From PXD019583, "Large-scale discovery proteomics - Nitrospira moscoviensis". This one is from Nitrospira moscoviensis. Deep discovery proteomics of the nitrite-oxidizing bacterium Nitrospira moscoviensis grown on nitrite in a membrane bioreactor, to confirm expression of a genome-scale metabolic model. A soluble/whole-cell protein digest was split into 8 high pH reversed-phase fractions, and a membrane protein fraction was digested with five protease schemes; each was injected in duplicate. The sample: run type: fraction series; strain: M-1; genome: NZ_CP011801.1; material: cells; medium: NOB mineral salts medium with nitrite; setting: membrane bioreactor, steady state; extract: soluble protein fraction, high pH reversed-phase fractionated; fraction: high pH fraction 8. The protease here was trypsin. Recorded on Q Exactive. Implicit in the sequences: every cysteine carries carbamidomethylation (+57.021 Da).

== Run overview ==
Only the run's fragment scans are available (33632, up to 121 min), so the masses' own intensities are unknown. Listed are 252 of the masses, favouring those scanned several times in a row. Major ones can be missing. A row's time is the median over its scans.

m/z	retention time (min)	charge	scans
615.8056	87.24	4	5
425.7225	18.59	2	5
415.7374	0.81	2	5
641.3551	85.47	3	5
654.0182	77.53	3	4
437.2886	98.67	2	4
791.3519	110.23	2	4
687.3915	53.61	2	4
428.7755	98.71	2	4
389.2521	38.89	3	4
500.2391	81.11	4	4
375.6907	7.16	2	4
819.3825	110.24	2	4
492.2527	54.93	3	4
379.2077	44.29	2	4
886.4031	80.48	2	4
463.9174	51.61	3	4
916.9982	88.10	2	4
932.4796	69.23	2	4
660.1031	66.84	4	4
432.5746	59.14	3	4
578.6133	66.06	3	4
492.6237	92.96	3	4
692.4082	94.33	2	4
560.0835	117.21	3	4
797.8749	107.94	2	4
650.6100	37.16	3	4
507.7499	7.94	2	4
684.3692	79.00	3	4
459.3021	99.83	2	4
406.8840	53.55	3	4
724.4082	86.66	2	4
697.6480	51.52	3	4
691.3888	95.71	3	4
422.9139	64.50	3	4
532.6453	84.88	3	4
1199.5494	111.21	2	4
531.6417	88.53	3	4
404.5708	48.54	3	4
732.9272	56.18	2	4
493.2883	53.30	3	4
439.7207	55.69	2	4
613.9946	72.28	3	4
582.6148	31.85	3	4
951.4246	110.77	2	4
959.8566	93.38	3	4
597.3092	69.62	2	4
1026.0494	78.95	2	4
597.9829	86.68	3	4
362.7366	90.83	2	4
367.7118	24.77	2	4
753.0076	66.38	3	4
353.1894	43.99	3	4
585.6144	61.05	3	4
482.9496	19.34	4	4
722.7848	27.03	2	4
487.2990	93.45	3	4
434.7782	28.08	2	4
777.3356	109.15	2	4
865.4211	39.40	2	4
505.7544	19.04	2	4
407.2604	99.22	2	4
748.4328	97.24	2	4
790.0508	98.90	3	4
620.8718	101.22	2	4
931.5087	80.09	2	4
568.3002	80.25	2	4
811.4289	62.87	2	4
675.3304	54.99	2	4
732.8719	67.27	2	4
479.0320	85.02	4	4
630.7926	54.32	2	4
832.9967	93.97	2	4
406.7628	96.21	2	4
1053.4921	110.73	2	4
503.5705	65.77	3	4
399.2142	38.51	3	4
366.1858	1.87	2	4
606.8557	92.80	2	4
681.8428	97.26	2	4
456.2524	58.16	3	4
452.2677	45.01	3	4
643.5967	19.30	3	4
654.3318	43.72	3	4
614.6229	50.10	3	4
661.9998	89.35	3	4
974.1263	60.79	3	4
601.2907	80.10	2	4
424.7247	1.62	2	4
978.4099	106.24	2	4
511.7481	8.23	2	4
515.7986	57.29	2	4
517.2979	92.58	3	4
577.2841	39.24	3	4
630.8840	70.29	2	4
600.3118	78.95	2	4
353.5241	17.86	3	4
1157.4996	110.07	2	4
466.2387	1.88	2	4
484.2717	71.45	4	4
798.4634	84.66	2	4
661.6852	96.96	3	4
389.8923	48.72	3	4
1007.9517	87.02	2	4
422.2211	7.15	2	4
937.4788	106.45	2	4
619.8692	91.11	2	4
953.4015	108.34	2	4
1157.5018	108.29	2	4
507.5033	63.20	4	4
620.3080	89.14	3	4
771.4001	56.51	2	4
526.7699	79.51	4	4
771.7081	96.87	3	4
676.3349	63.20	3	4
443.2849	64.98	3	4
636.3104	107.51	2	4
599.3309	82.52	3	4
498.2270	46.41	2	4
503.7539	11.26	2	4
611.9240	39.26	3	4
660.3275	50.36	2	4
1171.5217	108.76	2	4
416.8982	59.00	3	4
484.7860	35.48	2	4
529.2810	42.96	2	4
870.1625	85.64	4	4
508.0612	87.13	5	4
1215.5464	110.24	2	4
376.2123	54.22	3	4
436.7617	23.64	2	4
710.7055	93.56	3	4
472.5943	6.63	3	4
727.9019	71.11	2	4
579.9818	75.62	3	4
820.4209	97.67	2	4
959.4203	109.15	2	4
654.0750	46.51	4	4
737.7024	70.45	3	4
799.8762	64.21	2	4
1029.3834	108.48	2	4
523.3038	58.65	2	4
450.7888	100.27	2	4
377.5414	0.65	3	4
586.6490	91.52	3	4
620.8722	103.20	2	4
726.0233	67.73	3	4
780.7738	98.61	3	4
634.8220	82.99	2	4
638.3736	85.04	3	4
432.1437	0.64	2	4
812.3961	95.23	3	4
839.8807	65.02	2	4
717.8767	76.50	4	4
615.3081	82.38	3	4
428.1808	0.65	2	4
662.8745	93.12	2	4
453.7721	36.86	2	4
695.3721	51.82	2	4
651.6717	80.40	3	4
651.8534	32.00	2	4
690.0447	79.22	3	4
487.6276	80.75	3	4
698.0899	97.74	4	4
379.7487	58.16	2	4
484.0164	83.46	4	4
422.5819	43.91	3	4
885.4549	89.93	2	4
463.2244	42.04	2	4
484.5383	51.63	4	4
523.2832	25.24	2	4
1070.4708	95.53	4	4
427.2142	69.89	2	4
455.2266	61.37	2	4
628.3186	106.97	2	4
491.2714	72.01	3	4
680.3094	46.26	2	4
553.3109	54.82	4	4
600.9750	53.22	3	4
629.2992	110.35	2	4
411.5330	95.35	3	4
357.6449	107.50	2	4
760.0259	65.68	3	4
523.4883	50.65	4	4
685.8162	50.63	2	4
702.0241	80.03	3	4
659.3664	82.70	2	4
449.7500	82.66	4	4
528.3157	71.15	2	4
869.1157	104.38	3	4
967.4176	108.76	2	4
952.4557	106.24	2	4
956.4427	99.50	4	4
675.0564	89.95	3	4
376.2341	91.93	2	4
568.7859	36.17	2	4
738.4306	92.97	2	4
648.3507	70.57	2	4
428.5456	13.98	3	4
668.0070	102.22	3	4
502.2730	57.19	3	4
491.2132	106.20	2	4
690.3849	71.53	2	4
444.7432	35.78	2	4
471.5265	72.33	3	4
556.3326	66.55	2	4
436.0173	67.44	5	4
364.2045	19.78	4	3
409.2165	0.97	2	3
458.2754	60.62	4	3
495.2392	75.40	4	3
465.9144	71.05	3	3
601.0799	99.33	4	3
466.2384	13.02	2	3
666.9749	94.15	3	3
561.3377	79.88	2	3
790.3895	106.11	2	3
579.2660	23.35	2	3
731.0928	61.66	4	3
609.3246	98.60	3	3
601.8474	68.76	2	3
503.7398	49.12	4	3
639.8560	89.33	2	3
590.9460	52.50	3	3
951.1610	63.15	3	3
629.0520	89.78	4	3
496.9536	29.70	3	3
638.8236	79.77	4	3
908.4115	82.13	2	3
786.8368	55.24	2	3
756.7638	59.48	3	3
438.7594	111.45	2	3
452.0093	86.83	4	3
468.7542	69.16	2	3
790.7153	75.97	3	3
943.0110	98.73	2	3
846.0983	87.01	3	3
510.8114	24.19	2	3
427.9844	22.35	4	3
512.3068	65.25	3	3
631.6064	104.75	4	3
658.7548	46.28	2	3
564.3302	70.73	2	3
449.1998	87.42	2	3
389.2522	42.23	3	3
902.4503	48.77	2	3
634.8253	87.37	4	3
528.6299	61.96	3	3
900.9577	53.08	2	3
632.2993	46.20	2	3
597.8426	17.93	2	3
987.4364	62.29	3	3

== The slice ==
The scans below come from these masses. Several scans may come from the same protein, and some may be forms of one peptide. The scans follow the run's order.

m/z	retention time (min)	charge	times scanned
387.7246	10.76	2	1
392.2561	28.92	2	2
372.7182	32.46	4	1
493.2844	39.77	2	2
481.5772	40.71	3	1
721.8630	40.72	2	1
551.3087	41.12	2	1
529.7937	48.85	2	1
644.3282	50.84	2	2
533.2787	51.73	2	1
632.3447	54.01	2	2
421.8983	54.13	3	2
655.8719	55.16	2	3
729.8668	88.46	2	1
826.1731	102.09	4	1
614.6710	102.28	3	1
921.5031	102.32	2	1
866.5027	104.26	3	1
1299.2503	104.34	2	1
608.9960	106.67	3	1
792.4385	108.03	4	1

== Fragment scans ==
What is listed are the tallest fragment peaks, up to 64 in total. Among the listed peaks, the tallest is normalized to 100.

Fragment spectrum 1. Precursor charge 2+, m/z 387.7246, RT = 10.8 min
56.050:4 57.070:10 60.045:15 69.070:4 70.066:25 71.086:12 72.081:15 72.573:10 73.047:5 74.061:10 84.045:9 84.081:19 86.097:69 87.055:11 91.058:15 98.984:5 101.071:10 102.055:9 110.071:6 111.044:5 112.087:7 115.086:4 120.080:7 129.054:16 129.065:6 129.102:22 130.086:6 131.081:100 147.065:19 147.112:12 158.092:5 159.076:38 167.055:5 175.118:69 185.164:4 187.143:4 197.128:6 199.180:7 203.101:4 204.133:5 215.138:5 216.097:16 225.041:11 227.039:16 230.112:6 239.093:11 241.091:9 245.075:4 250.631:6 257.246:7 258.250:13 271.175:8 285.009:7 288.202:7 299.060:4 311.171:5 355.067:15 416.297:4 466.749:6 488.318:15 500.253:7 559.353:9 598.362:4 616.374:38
Match: SAGATVLR (prob. 98%)
Source protein: Phospho-2-dehydro-3-deoxyheptonate aldolase (aroF, A0A0K2G860)
Identified fragments: 175.118 y1, 288.202 y2, 488.318 y4, 559.353 y5, 616.374 y6, 159.076 b2, 216.097 b3, 158.092 y1-NH3, 271.175 y2-NH3, 598.362 y6-H2O, 60.045 a1, 131.081 a2, 101.071 int(AG-CO), 129.065 int(AG), 230.112 int(GAT), 72.081 immonium V, 74.061 immonium T, 86.097 immonium L/I, 112.087 immonium R-NH3

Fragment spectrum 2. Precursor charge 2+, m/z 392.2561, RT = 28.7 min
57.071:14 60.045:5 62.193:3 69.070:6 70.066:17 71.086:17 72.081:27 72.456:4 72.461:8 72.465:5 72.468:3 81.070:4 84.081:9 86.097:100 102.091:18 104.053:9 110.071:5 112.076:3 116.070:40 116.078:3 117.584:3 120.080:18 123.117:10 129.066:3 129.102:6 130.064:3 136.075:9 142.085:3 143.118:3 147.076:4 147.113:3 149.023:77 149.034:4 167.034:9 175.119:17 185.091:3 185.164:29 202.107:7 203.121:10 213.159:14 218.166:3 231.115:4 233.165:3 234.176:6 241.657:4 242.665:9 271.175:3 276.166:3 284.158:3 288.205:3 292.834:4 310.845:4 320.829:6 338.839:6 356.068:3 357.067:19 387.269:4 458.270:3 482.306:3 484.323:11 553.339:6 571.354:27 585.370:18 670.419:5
Match: IVSPVLR (prob. 99%)
Source protein: EVE domain-containing protein (NITMOv2_1337, A0A0K2G9Z4)
Identified fragments: 175.119 y1, 288.205 y2, 387.269 y3, 484.323 y4, 242.665 y4^2+, 571.354 y5, 670.419 y6, 213.159 b2, 271.175 y2-NH3, 553.339 y5-H2O, 185.164 a2, 284.158 int(VSP), 60.045 immonium S, 70.066 immonium P, 72.081 immonium V, 86.097 immonium L/I

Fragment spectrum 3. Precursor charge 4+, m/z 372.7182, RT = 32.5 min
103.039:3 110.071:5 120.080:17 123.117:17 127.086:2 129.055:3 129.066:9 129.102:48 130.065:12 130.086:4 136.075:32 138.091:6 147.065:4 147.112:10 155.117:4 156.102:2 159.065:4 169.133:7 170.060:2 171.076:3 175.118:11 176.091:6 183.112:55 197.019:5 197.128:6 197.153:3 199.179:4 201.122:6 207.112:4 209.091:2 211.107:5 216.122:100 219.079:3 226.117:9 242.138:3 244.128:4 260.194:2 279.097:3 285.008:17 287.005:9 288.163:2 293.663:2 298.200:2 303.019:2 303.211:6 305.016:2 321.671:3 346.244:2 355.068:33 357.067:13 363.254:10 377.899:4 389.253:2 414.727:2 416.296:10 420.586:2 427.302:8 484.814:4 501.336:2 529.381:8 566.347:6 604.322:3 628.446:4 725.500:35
Match: EVGAYDKPVLLKR (prob. 99%)
Source protein: Phospho-2-dehydro-3-deoxyheptonate aldolase (aroF, A0A0K2G860)
Identified fragments: 175.118 y1, 303.211 y2, 416.296 y3, 529.381 y4, 628.446 y5, 725.500 y6, 363.254 y6^2+, 427.302 y7^2+, 484.814 y8^2+, 566.347 y9^2+, 377.899 y9^3+, 420.586 y11^3+, 211.107 b2-H2O, 201.122 a2, 136.075 immonium Y

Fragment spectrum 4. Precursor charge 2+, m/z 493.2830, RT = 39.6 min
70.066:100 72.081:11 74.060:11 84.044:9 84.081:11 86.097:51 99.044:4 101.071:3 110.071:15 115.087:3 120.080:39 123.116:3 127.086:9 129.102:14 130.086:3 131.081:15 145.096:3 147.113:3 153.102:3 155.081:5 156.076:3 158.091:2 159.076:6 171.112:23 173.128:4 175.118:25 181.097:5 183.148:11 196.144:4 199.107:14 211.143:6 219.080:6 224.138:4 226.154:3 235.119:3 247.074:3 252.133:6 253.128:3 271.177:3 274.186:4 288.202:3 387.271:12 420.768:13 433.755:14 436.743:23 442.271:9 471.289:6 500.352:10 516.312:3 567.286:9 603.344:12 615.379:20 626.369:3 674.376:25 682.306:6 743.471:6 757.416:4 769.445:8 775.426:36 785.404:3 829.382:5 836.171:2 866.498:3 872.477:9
Match: LPTASEVIR (prob. 99%)
Source protein: Transcriptional regulator, MarR family (NITMOv2_3818, A0A0K2GGW6)
Identified fragments: 175.118 y1, 288.202 y2, 387.271 y3, 516.312 y4, 603.344 y5, 674.376 y6, 775.426 y7, 872.477 y8, 436.743 y8^2+, 211.143 b2, 158.091 y1-NH3, 271.177 y2-NH3, 757.416 y7-H2O, 183.148 a2, 131.081 int(AS-CO), 159.076 int(AS), 171.112 int(PT-CO), 181.097 int(PT-H2O), 199.107 int(PT), 70.066 immonium P, 72.081 immonium V, 74.060 immonium T, 84.044 immonium E-H2O, 86.097 immonium L/I

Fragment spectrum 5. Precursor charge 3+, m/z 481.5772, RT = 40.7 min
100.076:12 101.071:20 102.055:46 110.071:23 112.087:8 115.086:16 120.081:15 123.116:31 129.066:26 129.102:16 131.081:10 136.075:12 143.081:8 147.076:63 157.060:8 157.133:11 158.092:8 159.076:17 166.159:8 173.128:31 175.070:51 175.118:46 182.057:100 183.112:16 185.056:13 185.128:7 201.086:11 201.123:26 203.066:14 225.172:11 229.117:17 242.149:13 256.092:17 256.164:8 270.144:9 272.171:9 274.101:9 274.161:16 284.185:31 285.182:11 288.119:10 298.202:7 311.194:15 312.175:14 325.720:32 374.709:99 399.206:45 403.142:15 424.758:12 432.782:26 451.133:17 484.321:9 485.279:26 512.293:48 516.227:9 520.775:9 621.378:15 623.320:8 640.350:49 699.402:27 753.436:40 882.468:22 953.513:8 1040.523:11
Match: SSLDSAELQLSHR (prob. 99%)
Source protein: EVE domain-containing protein (NITMOv2_1337, A0A0K2G9Z4)
Identified fragments: 175.118 y1, 312.175 y2, 399.206 y3, 512.293 y4, 640.350 y5, 753.436 y6, 882.468 y7, 953.513 y8, 520.775 y9^2+, 175.070 b2, 158.092 y1-NH3, 623.320 y5-NH3, 157.060 b2-H2O, 270.144 b3-H2O, 147.076 a2, 256.092 int(DSA-H2O), 274.101 int(DSA), 288.119 int(SAE), 403.142 int(DSAE), 101.071 immonium Q, 102.055 immonium E, 110.071 immonium H, 112.087 immonium R-NH3

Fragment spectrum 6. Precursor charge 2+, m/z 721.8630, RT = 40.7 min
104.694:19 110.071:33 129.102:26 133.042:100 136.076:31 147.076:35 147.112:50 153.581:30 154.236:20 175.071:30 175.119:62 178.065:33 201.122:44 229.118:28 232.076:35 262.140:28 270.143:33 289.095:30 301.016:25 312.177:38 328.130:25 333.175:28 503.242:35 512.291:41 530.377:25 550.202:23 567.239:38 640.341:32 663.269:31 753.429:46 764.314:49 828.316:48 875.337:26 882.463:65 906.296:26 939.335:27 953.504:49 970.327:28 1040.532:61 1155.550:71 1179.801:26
Same neutral mass as scan 5, in a different charge state and at about the same time. The peaks in common include scan 5's b2, y1, y2, y4, y5, y6, y7 and y8.
Match: SSLDSAELQLSHR (prob. 99%)
Source protein: EVE domain-containing protein (NITMOv2_1337, A0A0K2G9Z4)
Identified fragments: 175.119 y1, 312.177 y2, 512.291 y4, 640.341 y5, 753.429 y6, 882.463 y7, 953.504 y8, 1040.532 y9, 1155.550 y10, 175.071 b2, 270.143 b3-H2O, 147.076 a2, 110.071 immonium H

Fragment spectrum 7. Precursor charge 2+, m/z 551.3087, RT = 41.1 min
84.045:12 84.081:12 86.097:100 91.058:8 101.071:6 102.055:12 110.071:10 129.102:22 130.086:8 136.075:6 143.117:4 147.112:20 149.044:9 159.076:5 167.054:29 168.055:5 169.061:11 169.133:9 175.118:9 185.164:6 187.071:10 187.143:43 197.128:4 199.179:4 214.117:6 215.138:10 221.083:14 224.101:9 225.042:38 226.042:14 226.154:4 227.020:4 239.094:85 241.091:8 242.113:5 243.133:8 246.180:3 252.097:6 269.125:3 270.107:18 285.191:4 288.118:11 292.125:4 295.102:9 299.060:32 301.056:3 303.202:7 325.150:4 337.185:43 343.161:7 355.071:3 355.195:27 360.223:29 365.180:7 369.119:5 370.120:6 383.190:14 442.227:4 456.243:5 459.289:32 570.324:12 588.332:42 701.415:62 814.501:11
Match: EGTIIEVGGVK (prob. 99%)
Source protein: Phospho-2-dehydro-3-deoxyheptonate aldolase (aroF, A0A0K2G860)
Identified fragments: 147.112 y1, 246.180 y2, 303.202 y3, 360.223 y4, 459.289 y5, 588.332 y6, 701.415 y7, 814.501 y8, 187.071 b2, 288.118 b3, 129.102 y1-H2O, 130.086 y1-NH3, 285.191 y3-H2O, 570.324 y6-H2O, 169.061 b2-H2O, 270.107 b3-H2O, 383.190 b4-H2O, 102.055 a1, 159.076 a2, 187.143 int(TI-CO), 197.128 int(TI-H2O), 214.117 int(VGG), 215.138 int(TI), 243.133 int(IE), 343.161 int(EVGG), 84.045 immonium E-H2O, 84.081 immonium K-NH3, 86.097 immonium L/I

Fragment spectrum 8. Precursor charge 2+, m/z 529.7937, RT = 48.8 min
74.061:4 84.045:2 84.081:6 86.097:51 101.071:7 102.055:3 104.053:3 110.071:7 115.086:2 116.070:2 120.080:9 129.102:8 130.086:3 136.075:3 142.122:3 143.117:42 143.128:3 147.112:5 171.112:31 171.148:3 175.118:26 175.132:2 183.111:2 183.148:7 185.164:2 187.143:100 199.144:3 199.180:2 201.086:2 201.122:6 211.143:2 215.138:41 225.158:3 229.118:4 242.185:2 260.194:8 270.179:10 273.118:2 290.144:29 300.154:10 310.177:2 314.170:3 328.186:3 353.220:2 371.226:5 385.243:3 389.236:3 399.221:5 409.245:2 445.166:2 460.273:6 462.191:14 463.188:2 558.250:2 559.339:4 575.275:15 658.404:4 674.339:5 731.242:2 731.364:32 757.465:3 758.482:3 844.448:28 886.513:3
Match: TIIGVIGDDR (prob. 99%)
Source protein: Phospho-2-dehydro-3-deoxyheptonate aldolase (aroF, A0A0K2G860)
Identified fragments: 175.118 y1, 290.144 y2, 462.191 y4, 575.275 y5, 674.339 y6, 731.364 y7, 844.448 y8, 215.138 b2, 385.243 b4, 273.118 y2-NH3, 445.166 y4-NH3, 558.250 y5-NH3, 74.061 a1, 187.143 a2, 270.179 int(IGV), 86.097 immonium L/I
Likely co-fragmented peptide: AVEVVVAELK (2+), giving 147.112 y1, 171.112 b2, 260.194 y2, 300.154 b3, 389.236 y3, 399.221 b4, 460.273 y4, 559.339 y5

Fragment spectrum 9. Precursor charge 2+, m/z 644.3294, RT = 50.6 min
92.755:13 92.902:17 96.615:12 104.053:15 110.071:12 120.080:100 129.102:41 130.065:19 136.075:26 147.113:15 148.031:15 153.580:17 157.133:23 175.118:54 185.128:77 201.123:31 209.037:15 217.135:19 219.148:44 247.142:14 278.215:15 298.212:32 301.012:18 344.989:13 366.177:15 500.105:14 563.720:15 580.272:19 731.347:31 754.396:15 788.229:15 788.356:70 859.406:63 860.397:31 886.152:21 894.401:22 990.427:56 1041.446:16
Match: LAIMAGPCAVER (prob. 90%)
Source protein: Phospho-2-dehydro-3-deoxyheptonate aldolase (aroF, A0A0K2G860)
Identified fragments: 175.118 y1, 731.347 y6, 366.177 y6^2+, 859.406 y8, 185.128 b2, 298.212 b3, 157.133 a2, 104.053 immonium M

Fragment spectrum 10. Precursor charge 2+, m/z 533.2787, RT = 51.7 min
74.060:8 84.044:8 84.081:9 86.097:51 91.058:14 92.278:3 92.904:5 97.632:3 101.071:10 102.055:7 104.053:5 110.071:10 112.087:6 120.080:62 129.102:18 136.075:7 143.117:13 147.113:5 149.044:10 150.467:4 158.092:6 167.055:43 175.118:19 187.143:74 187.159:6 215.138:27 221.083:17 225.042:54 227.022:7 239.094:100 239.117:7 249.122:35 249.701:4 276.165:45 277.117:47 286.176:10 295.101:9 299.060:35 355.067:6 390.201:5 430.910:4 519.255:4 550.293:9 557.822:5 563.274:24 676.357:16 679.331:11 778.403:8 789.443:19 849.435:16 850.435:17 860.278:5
Match: FELLTADTR (prob. 99%)
Source protein: PIN domain-containing protein (NITMOv2_2772, A0A0K2GE00)
Identified fragments: 175.118 y1, 276.165 y2, 563.274 y5, 676.357 y6, 789.443 y7, 277.117 b2, 390.201 b3, 158.092 y1-NH3, 249.122 a2, 286.176 int(LTA), 74.060 immonium T, 84.044 immonium E-H2O, 86.097 immonium L/I, 102.055 immonium E, 112.087 immonium R-NH3, 120.080 immonium F

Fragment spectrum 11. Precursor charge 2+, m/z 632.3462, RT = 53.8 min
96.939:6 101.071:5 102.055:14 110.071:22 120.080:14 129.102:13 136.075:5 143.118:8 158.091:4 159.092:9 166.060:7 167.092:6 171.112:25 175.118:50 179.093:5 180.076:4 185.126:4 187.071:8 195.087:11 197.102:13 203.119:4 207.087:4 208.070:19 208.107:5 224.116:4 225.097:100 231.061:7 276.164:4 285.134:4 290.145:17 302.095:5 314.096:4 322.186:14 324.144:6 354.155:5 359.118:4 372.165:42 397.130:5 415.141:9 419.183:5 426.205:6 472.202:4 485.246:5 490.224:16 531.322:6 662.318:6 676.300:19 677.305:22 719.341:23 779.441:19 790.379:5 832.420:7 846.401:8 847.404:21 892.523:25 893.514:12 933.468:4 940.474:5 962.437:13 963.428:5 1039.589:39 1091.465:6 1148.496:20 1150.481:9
Match: SHFLFTAATLR (prob. 99%)
Source protein: EVE domain-containing protein (NITMOv2_1337, A0A0K2G9Z4)
Identified fragments: 175.118 y1, 531.322 y5, 779.441 y7, 892.523 y8, 1039.589 y9, 225.097 b2, 372.165 b3, 485.246 b4, 158.091 y1-NH3, 207.087 b2-H2O, 354.155 b3-H2O, 197.102 a2, 285.134 int(HF), 110.071 immonium H, 120.080 immonium F
Likely co-fragmented peptide: IGEDGLWAEDR (2+), giving 171.112 b2, 290.145 y2, 472.202 b5, 490.224 y4, 676.300 y5, 846.401 y7

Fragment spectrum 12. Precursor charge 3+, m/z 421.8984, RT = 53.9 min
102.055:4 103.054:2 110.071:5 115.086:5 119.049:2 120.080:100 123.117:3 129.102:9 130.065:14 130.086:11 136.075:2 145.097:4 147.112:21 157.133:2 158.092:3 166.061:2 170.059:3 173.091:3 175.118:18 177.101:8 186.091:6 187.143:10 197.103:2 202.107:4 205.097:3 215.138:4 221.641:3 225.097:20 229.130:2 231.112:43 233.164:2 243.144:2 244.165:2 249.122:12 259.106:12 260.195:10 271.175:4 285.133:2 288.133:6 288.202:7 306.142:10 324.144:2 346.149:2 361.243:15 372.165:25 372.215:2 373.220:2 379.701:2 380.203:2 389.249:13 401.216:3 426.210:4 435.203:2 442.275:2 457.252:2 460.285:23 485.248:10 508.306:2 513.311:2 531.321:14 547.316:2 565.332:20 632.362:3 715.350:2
Same neutral mass as scan 11, in a different charge state and at about the same time. Shared peaks include that scan's b2, b3, b4, y1 and y5.
Match: SHFLFTAATLR (prob. 99%)
Source protein: EVE domain-containing protein (NITMOv2_1337, A0A0K2G9Z4)
Identified fragments: 175.118 y1, 288.202 y2, 389.249 y3, 460.285 y4, 531.321 y5, 225.097 b2, 372.165 b3, 485.248 b4, 158.092 y1-NH3, 271.175 y2-NH3, 442.275 y4-H2O, 221.641 y4-H2O^2+, 513.311 y5-H2O, 715.350 b6-H2O, 197.103 a2, 457.252 a4, 145.097 int(TA-CO), 173.091 int(TA), 187.143 int(TL-CO), 215.138 int(TL), 231.112 int(FT-H2O), 249.122 int(FT), 285.133 int(HF), 110.071 immonium H, 120.080 immonium F

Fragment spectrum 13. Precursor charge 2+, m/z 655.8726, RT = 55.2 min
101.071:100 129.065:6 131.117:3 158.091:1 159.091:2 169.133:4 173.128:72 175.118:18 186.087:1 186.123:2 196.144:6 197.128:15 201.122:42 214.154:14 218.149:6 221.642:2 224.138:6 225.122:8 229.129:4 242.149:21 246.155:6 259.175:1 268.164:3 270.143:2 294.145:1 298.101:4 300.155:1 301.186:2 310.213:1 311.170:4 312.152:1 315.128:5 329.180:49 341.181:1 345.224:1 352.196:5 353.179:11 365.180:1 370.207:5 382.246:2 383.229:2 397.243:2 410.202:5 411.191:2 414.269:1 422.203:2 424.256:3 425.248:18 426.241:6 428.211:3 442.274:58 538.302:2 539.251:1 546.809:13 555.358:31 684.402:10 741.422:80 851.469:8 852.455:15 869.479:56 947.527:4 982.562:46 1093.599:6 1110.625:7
Match: SLQLQGEIPVAR (prob. 99%)
Source protein: Transcriptional regulator, MarR family (NITMOv2_3818, A0A0K2GGW6)
Identified fragments: 175.118 y1, 246.155 y2, 345.224 y3, 555.358 y5, 684.402 y6, 741.422 y7, 982.562 y9, 1110.625 y10, 201.122 b2, 329.180 b3, 158.091 y1-NH3, 229.129 y2-NH3, 425.248 y4-NH3, 426.241 y8-H2O^2+, 1093.599 y10-NH3, 546.809 y10-H2O^2+, 311.170 b3-H2O, 312.152 b3-NH3, 424.256 b4-H2O, 173.128 a2, 301.186 a3, 169.133 int(PV-CO), 186.087 int(QG), 197.128 int(PV), 214.154 int(LQ-CO), 242.149 int(LQ), 268.164 int(PVA), 300.155 int(GEI), 310.213 int(IPV), 315.128 int(QGE), 370.207 int(QLQ), 428.211 int(LQGE), 101.071 immonium Q

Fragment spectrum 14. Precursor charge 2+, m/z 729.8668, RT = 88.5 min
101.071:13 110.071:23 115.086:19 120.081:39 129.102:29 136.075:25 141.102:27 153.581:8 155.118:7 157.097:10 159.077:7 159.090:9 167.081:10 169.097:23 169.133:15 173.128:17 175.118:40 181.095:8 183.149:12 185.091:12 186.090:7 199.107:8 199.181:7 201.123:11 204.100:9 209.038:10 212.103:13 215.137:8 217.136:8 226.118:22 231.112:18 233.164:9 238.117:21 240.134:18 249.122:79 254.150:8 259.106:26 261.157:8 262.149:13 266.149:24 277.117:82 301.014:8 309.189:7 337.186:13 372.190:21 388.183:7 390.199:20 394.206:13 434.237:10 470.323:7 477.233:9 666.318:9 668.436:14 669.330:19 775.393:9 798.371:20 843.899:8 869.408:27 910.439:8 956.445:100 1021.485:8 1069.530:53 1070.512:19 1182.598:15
Match: EFLLSAEYIMSR (prob. 99%)
Source protein: Phospho-2-dehydro-3-deoxyheptonate aldolase (aroF, A0A0K2G860)
Identified fragments: 175.118 y1, 262.149 y2, 669.330 y5, 798.371 y6, 869.408 y7, 956.445 y8, 1069.530 y9, 1182.598 y10, 277.117 b2, 390.199 b3, 259.106 b2-H2O, 372.190 b3-H2O, 249.122 a2, 159.077 int(SA), 173.128 int(LS-CO), 201.123 int(LS), 233.164 int(FL-CO), 261.157 int(FL), 477.233 int(AEYI), 120.081 immonium F, 136.075 immonium Y

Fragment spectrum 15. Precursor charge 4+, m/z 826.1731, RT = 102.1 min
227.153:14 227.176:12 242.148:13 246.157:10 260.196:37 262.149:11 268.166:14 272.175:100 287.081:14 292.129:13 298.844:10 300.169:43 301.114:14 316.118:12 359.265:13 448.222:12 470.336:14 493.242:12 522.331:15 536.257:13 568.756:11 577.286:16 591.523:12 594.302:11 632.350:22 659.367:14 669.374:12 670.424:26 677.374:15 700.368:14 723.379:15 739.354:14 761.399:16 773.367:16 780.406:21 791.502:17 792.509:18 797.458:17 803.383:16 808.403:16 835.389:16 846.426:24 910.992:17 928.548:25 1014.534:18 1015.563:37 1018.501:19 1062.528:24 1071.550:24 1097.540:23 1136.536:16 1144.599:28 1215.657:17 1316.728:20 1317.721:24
Match: LWGCCTALIQHNLAAYLTAESHGLVYVLK (prob. 90%)
Source protein: EVE domain-containing protein (NITMOv2_1337, A0A0K2G9Z4)
Identified fragments: 260.196 y2, 359.265 y3, 522.331 y4, 791.502 y7, 928.548 y8, 1215.657 y11, 1316.728 y12, 700.368 y19^3+, 300.169 b2, 846.426 b15-H2O^2+, 272.175 a2, 792.509 y7 iso1, 1317.721 y12 iso1

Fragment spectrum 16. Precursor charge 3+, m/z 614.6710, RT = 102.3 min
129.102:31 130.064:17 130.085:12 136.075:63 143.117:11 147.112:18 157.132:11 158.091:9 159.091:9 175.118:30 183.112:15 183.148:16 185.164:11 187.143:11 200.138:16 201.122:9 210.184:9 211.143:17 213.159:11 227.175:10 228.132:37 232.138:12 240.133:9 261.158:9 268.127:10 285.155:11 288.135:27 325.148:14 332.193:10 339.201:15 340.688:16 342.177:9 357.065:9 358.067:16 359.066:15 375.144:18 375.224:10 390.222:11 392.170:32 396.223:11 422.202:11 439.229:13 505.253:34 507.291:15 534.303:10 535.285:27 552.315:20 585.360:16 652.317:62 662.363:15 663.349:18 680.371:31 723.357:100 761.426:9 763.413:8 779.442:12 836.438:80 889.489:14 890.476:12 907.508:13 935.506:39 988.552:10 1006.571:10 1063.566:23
Match: QGVGPLQVQVLAFLCGR (prob. 99%)
Source protein: Transcriptional regulator, MarR family (NITMOv2_3818, A0A0K2GGW6)
Identified fragments: 175.118 y1, 232.138 y2, 392.170 y3, 505.253 y4, 652.317 y5, 723.357 y6, 836.438 y7, 935.506 y8, 1063.566 y9, 285.155 b3, 342.177 b4, 439.229 b5, 552.315 b6, 680.371 b7, 779.442 b8, 907.508 b9, 1006.571 b10, 375.144 y3-NH3, 268.127 b3-NH3, 325.148 b4-NH3, 422.202 b5-NH3, 534.303 b6-H2O, 535.285 b6-NH3, 662.363 b7-H2O, 663.349 b7-NH3, 761.426 b8-H2O, 889.489 b9-H2O, 890.476 b9-NH3, 988.552 b10-H2O, 158.091 a2, 183.148 int(PL-CO), 185.164 int(VL-CO), 200.138 int(QV-CO), 211.143 int(PL), 213.159 int(VL), 228.132 int(QV), 261.158 int(FL), 332.193 int(LAF), 339.201 int(PLQ), 396.223 int(GPLQ)

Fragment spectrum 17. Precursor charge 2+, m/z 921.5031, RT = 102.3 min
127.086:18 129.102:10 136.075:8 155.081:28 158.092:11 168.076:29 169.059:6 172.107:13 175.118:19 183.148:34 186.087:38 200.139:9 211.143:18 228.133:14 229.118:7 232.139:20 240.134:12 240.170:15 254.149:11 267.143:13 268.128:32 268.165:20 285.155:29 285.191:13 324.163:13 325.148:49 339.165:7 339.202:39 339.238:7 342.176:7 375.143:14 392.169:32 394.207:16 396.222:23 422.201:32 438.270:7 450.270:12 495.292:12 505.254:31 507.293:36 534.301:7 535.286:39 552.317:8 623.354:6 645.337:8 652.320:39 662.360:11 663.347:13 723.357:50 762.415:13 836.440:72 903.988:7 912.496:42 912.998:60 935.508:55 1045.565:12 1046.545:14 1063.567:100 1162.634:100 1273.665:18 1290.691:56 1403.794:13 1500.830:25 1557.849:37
Same neutral mass as scan 16, in a different charge state and at about the same time. Recurring here: that scan's y2, y3, y4, y5, y6, y7, y8 and y9.
Match: QGVGPLQVQVLAFLCGR (prob. 99%)
Source protein: Transcriptional regulator, MarR family (NITMOv2_3818, A0A0K2GGW6)
Identified fragments: 175.118 y1, 232.139 y2, 392.169 y3, 505.254 y4, 652.320 y5, 723.357 y6, 836.440 y7, 935.508 y8, 1063.567 y9, 1162.634 y10, 1290.691 y11, 1500.830 y13, 1557.849 y14, 186.087 b2, 285.155 b3, 342.176 b4, 552.317 b6, 375.143 y3-NH3, 1046.545 y9-NH3, 1273.665 y11-NH3, 168.076 b2-H2O, 169.059 b2-NH3, 267.143 b3-H2O, 268.128 b3-NH3, 324.163 b4-H2O, 325.148 b4-NH3, 422.201 b5-NH3, 534.301 b6-H2O, 535.286 b6-NH3, 662.360 b7-H2O, 663.347 b7-NH3, 762.415 b8-NH3, 158.092 a2, 912.496 precursor-H2O^2+, 912.998 precursor-NH3^2+, 127.086 int(GP-CO), 155.081 int(GP), 183.148 int(PL-CO), 200.139 int(QV-CO), 211.143 int(PL), 228.133 int(QV), 254.149 int(VGP), 268.165 int(GPL), 339.202 int(PLQ), 396.222 int(GPLQ), 438.270 int(PLQV)

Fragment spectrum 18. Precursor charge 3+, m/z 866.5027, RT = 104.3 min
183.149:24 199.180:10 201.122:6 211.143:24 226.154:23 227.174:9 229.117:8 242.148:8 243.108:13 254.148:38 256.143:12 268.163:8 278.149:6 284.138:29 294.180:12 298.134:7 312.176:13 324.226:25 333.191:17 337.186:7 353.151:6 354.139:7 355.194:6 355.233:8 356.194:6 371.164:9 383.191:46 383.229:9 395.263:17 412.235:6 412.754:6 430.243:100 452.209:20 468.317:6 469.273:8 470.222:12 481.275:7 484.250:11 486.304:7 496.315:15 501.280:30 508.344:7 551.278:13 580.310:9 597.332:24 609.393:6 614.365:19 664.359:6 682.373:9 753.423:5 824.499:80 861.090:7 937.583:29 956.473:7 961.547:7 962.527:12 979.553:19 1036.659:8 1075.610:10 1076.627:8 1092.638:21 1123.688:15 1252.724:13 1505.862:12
Match: ILQNQPLTALPGVESVLPILAPWK (prob. 99%)
Source protein: Phospho-2-dehydro-3-deoxyheptonate aldolase (aroF, A0A0K2G860)
Identified fragments: 333.191 y2, 430.243 y3, 501.280 y4, 614.365 y5, 824.499 y7, 412.754 y7^2+, 937.583 y8, 1036.659 y9, 1123.688 y10, 1252.724 y11, 1505.862 y14, 227.174 b2, 355.233 b3, 469.273 b4, 597.332 b5, 979.553 b9, 1092.638 b10, 412.235 y3-H2O, 484.250 y4-NH3, 580.310 b5-NH3, 961.547 b9-H2O, 962.527 b9-NH3, 1075.610 b10-NH3, 199.180 a2, 183.149 int(PL-CO), 201.122 int(VE-CO), 211.143 int(PL), 229.117 int(VE), 242.148 int(LQ), 243.108 int(QN), 254.148 int(PGV), 256.143 int(PW-CO), 268.163 int(LPG), 284.138 int(PW), 324.226 int(LPI), 356.194 int(LQN), 371.164 int(QNQ), 383.191 int(PGVE), 383.229 int(PLTA), 395.263 int(PILA), 470.222 int(PGVES)

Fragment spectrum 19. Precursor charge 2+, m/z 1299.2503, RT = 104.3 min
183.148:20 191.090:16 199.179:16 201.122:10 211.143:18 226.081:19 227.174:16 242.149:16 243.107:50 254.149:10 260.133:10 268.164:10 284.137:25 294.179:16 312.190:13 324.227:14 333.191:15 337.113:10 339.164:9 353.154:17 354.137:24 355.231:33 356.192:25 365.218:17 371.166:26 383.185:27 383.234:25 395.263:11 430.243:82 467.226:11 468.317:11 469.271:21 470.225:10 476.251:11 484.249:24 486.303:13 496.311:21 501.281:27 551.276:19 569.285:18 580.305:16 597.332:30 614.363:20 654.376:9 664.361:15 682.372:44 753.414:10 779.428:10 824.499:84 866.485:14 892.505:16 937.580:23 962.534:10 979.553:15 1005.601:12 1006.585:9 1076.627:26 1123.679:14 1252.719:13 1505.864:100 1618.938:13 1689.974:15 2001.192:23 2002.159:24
Same neutral mass as scan 18, in a different charge state and at about the same time. Recurring here: scan 18's y3, y4, y5, y7, y8, y10, y11 and y14.
Match: ILQNQPLTALPGVESVLPILAPWK (prob. 99%)
Source protein: Phospho-2-dehydro-3-deoxyheptonate aldolase (aroF, A0A0K2G860)
Identified fragments: 333.191 y2, 430.243 y3, 501.281 y4, 614.363 y5, 824.499 y7, 937.580 y8, 1123.679 y10, 1252.719 y11, 1505.864 y14, 1618.938 y15, 1689.974 y16, 227.174 b2, 355.231 b3, 469.271 b4, 597.332 b5, 979.553 b9, 484.249 y4-NH3, 580.305 b5-NH3, 962.534 b9-NH3, 199.179 a2, 183.148 int(PL-CO), 211.143 int(PL), 242.149 int(LQ), 243.107 int(QN), 254.149 int(PGV), 268.164 int(LPG), 284.137 int(PW), 294.179 int(PLT-H2O), 312.190 int(PLT), 324.227 int(LPI), 356.192 int(LQN), 371.166 int(QNQ), 395.263 int(PILA), 470.225 int(PGVES), 496.311 int(PLTAL)

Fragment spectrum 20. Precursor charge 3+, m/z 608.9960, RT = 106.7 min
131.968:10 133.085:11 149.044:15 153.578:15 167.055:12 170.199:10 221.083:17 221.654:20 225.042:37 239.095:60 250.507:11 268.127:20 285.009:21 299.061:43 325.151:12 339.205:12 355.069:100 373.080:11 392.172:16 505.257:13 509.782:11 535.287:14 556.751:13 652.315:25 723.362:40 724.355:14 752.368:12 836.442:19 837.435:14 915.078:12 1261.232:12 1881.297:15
Against scan 16, the neutral mass is about 17.03 Da lighter. Shared peaks include scan 16's y3, y4, y5, y6 and y7. Moved by the same mass: scan 16's b3 to 268.127, b4 to 325.151, b6 to 535.287.
Match: [Gln->pyro-Glu]-QGVGPLQVQVLAFLCGR (prob. 99%)
Source protein: Transcriptional regulator, MarR family (NITMOv2_3818, A0A0K2GGW6)
Identified fragments: 392.172 y3, 505.257 y4, 652.315 y5, 723.362 y6, 836.442 y7, 268.127 b3, 325.151 b4, 535.287 b6, 339.205 int(PLQ)

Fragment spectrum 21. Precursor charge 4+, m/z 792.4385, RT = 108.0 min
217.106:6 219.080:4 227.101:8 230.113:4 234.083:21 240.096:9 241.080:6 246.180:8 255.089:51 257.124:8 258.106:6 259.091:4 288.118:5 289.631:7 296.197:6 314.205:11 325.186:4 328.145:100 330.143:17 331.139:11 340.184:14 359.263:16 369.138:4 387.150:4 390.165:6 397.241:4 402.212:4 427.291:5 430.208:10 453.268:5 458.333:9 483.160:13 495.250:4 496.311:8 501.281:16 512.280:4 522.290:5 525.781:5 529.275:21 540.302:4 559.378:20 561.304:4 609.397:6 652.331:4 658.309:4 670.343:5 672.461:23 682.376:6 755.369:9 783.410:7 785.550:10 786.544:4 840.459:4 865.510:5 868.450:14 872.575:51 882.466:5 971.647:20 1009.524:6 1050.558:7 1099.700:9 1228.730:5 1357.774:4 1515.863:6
Match: VVSGWPEILSAAAQQLSAEEQVSLLTVLVK as its M+1 isotope (prob. 98%)
Source protein: Transcriptional regulator, MarR family (NITMOv2_3818, A0A0K2GGW6)
Identified fragments: 246.180 y2, 359.263 y3, 458.333 y4, 559.378 y5, 672.461 y6, 785.550 y7, 872.575 y8, 971.647 y9, 1099.700 y10, 1228.730 y11, 1357.774 y12, 1515.863 y14, 529.275 b5, 755.369 b7, 868.450 b8, 325.186 b4-H2O, 1050.558 b10-H2O, 501.281 a5, 840.459 a8, 230.113 int(SAA), 288.118 int(SAE), 296.197 int(ILS-H2O), 314.205 int(ILS), 331.139 int(SGW), 340.184 int(PEI), 369.138 int(EEQ-H2O), 387.150 int(EEQ), 427.291 int(LLTV), 430.208 int(VSGW), 453.268 int(PEIL), 540.302 int(PEILS)

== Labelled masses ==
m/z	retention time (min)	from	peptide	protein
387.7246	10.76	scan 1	SAGATVLR	aroF
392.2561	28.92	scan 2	IVSPVLR	EVE domain-containing protein (A0A0K2G9Z4)
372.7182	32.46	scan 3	EVGAYDKPVLLKR	aroF
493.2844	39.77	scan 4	LPTASEVIR	Transcriptional regulator, MarR family (A0A0K2GGW6)
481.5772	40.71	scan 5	SSLDSAELQLSHR	EVE domain-containing protein (A0A0K2G9Z4)
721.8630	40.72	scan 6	SSLDSAELQLSHR	EVE domain-containing protein (A0A0K2G9Z4)
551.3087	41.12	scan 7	EGTIIEVGGVK	aroF
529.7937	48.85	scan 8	TIIGVIGDDR	aroF
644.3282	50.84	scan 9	LAIMAGPCAVER	aroF
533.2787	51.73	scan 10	FELLTADTR	PIN domain-containing protein (A0A0K2GE00)
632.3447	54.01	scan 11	SHFLFTAATLR	EVE domain-containing protein (A0A0K2G9Z4)
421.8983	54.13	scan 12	SHFLFTAATLR	EVE domain-containing protein (A0A0K2G9Z4)
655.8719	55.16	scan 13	SLQLQGEIPVAR	Transcriptional regulator, MarR family (A0A0K2GGW6)
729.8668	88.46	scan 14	EFLLSAEYIMSR	aroF
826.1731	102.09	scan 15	LWGCCTALIQHNLAAYLTAESHGLVYVLK	EVE domain-containing protein (A0A0K2G9Z4)
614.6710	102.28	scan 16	QGVGPLQVQVLAFLCGR	Transcriptional regulator, MarR family (A0A0K2GGW6)
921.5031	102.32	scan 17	QGVGPLQVQVLAFLCGR	Transcriptional regulator, MarR family (A0A0K2GGW6)
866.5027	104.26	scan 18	ILQNQPLTALPGVESVLPILAPWK	aroF
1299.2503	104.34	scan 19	ILQNQPLTALPGVESVLPILAPWK	aroF
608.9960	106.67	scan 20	[Gln->pyro-Glu]-QGVGPLQVQVLAFLCGR	Transcriptional regulator, MarR family (A0A0K2GGW6)
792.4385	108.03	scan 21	VVSGWPEILSAAAQQLSAEEQVSLLTVLVK as its M+1 isotope	Transcriptional regulator, MarR family (A0A0K2GGW6)

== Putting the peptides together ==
- Scans 1, 3, 7, 8, 9, 14, 18 and 19: 7 peptides of Phospho-2-dehydro-3-deoxyheptonate aldolase (aroF, A0A0K2G860). These scans cover residues 37-70, 79-89, 95-106, 119-126, 196-208 and 216-227 of its 337 residues.
- Scans 2, 5, 6, 11, 12 and 15: 4 peptides of EVE domain-containing protein (NITMOv2_1337, A0A0K2G9Z4). These scans cover residues 2-12, 15-56 and 65-71 of its 154 residues.
- Scans 4, 13, 16, 17, 20 and 21: 4 peptides of Transcriptional regulator, MarR family (NITMOv2_3818, A0A0K2GGW6). These scans cover residues 38-54, 72-80, 114-143 and 147-158 of its 220 residues.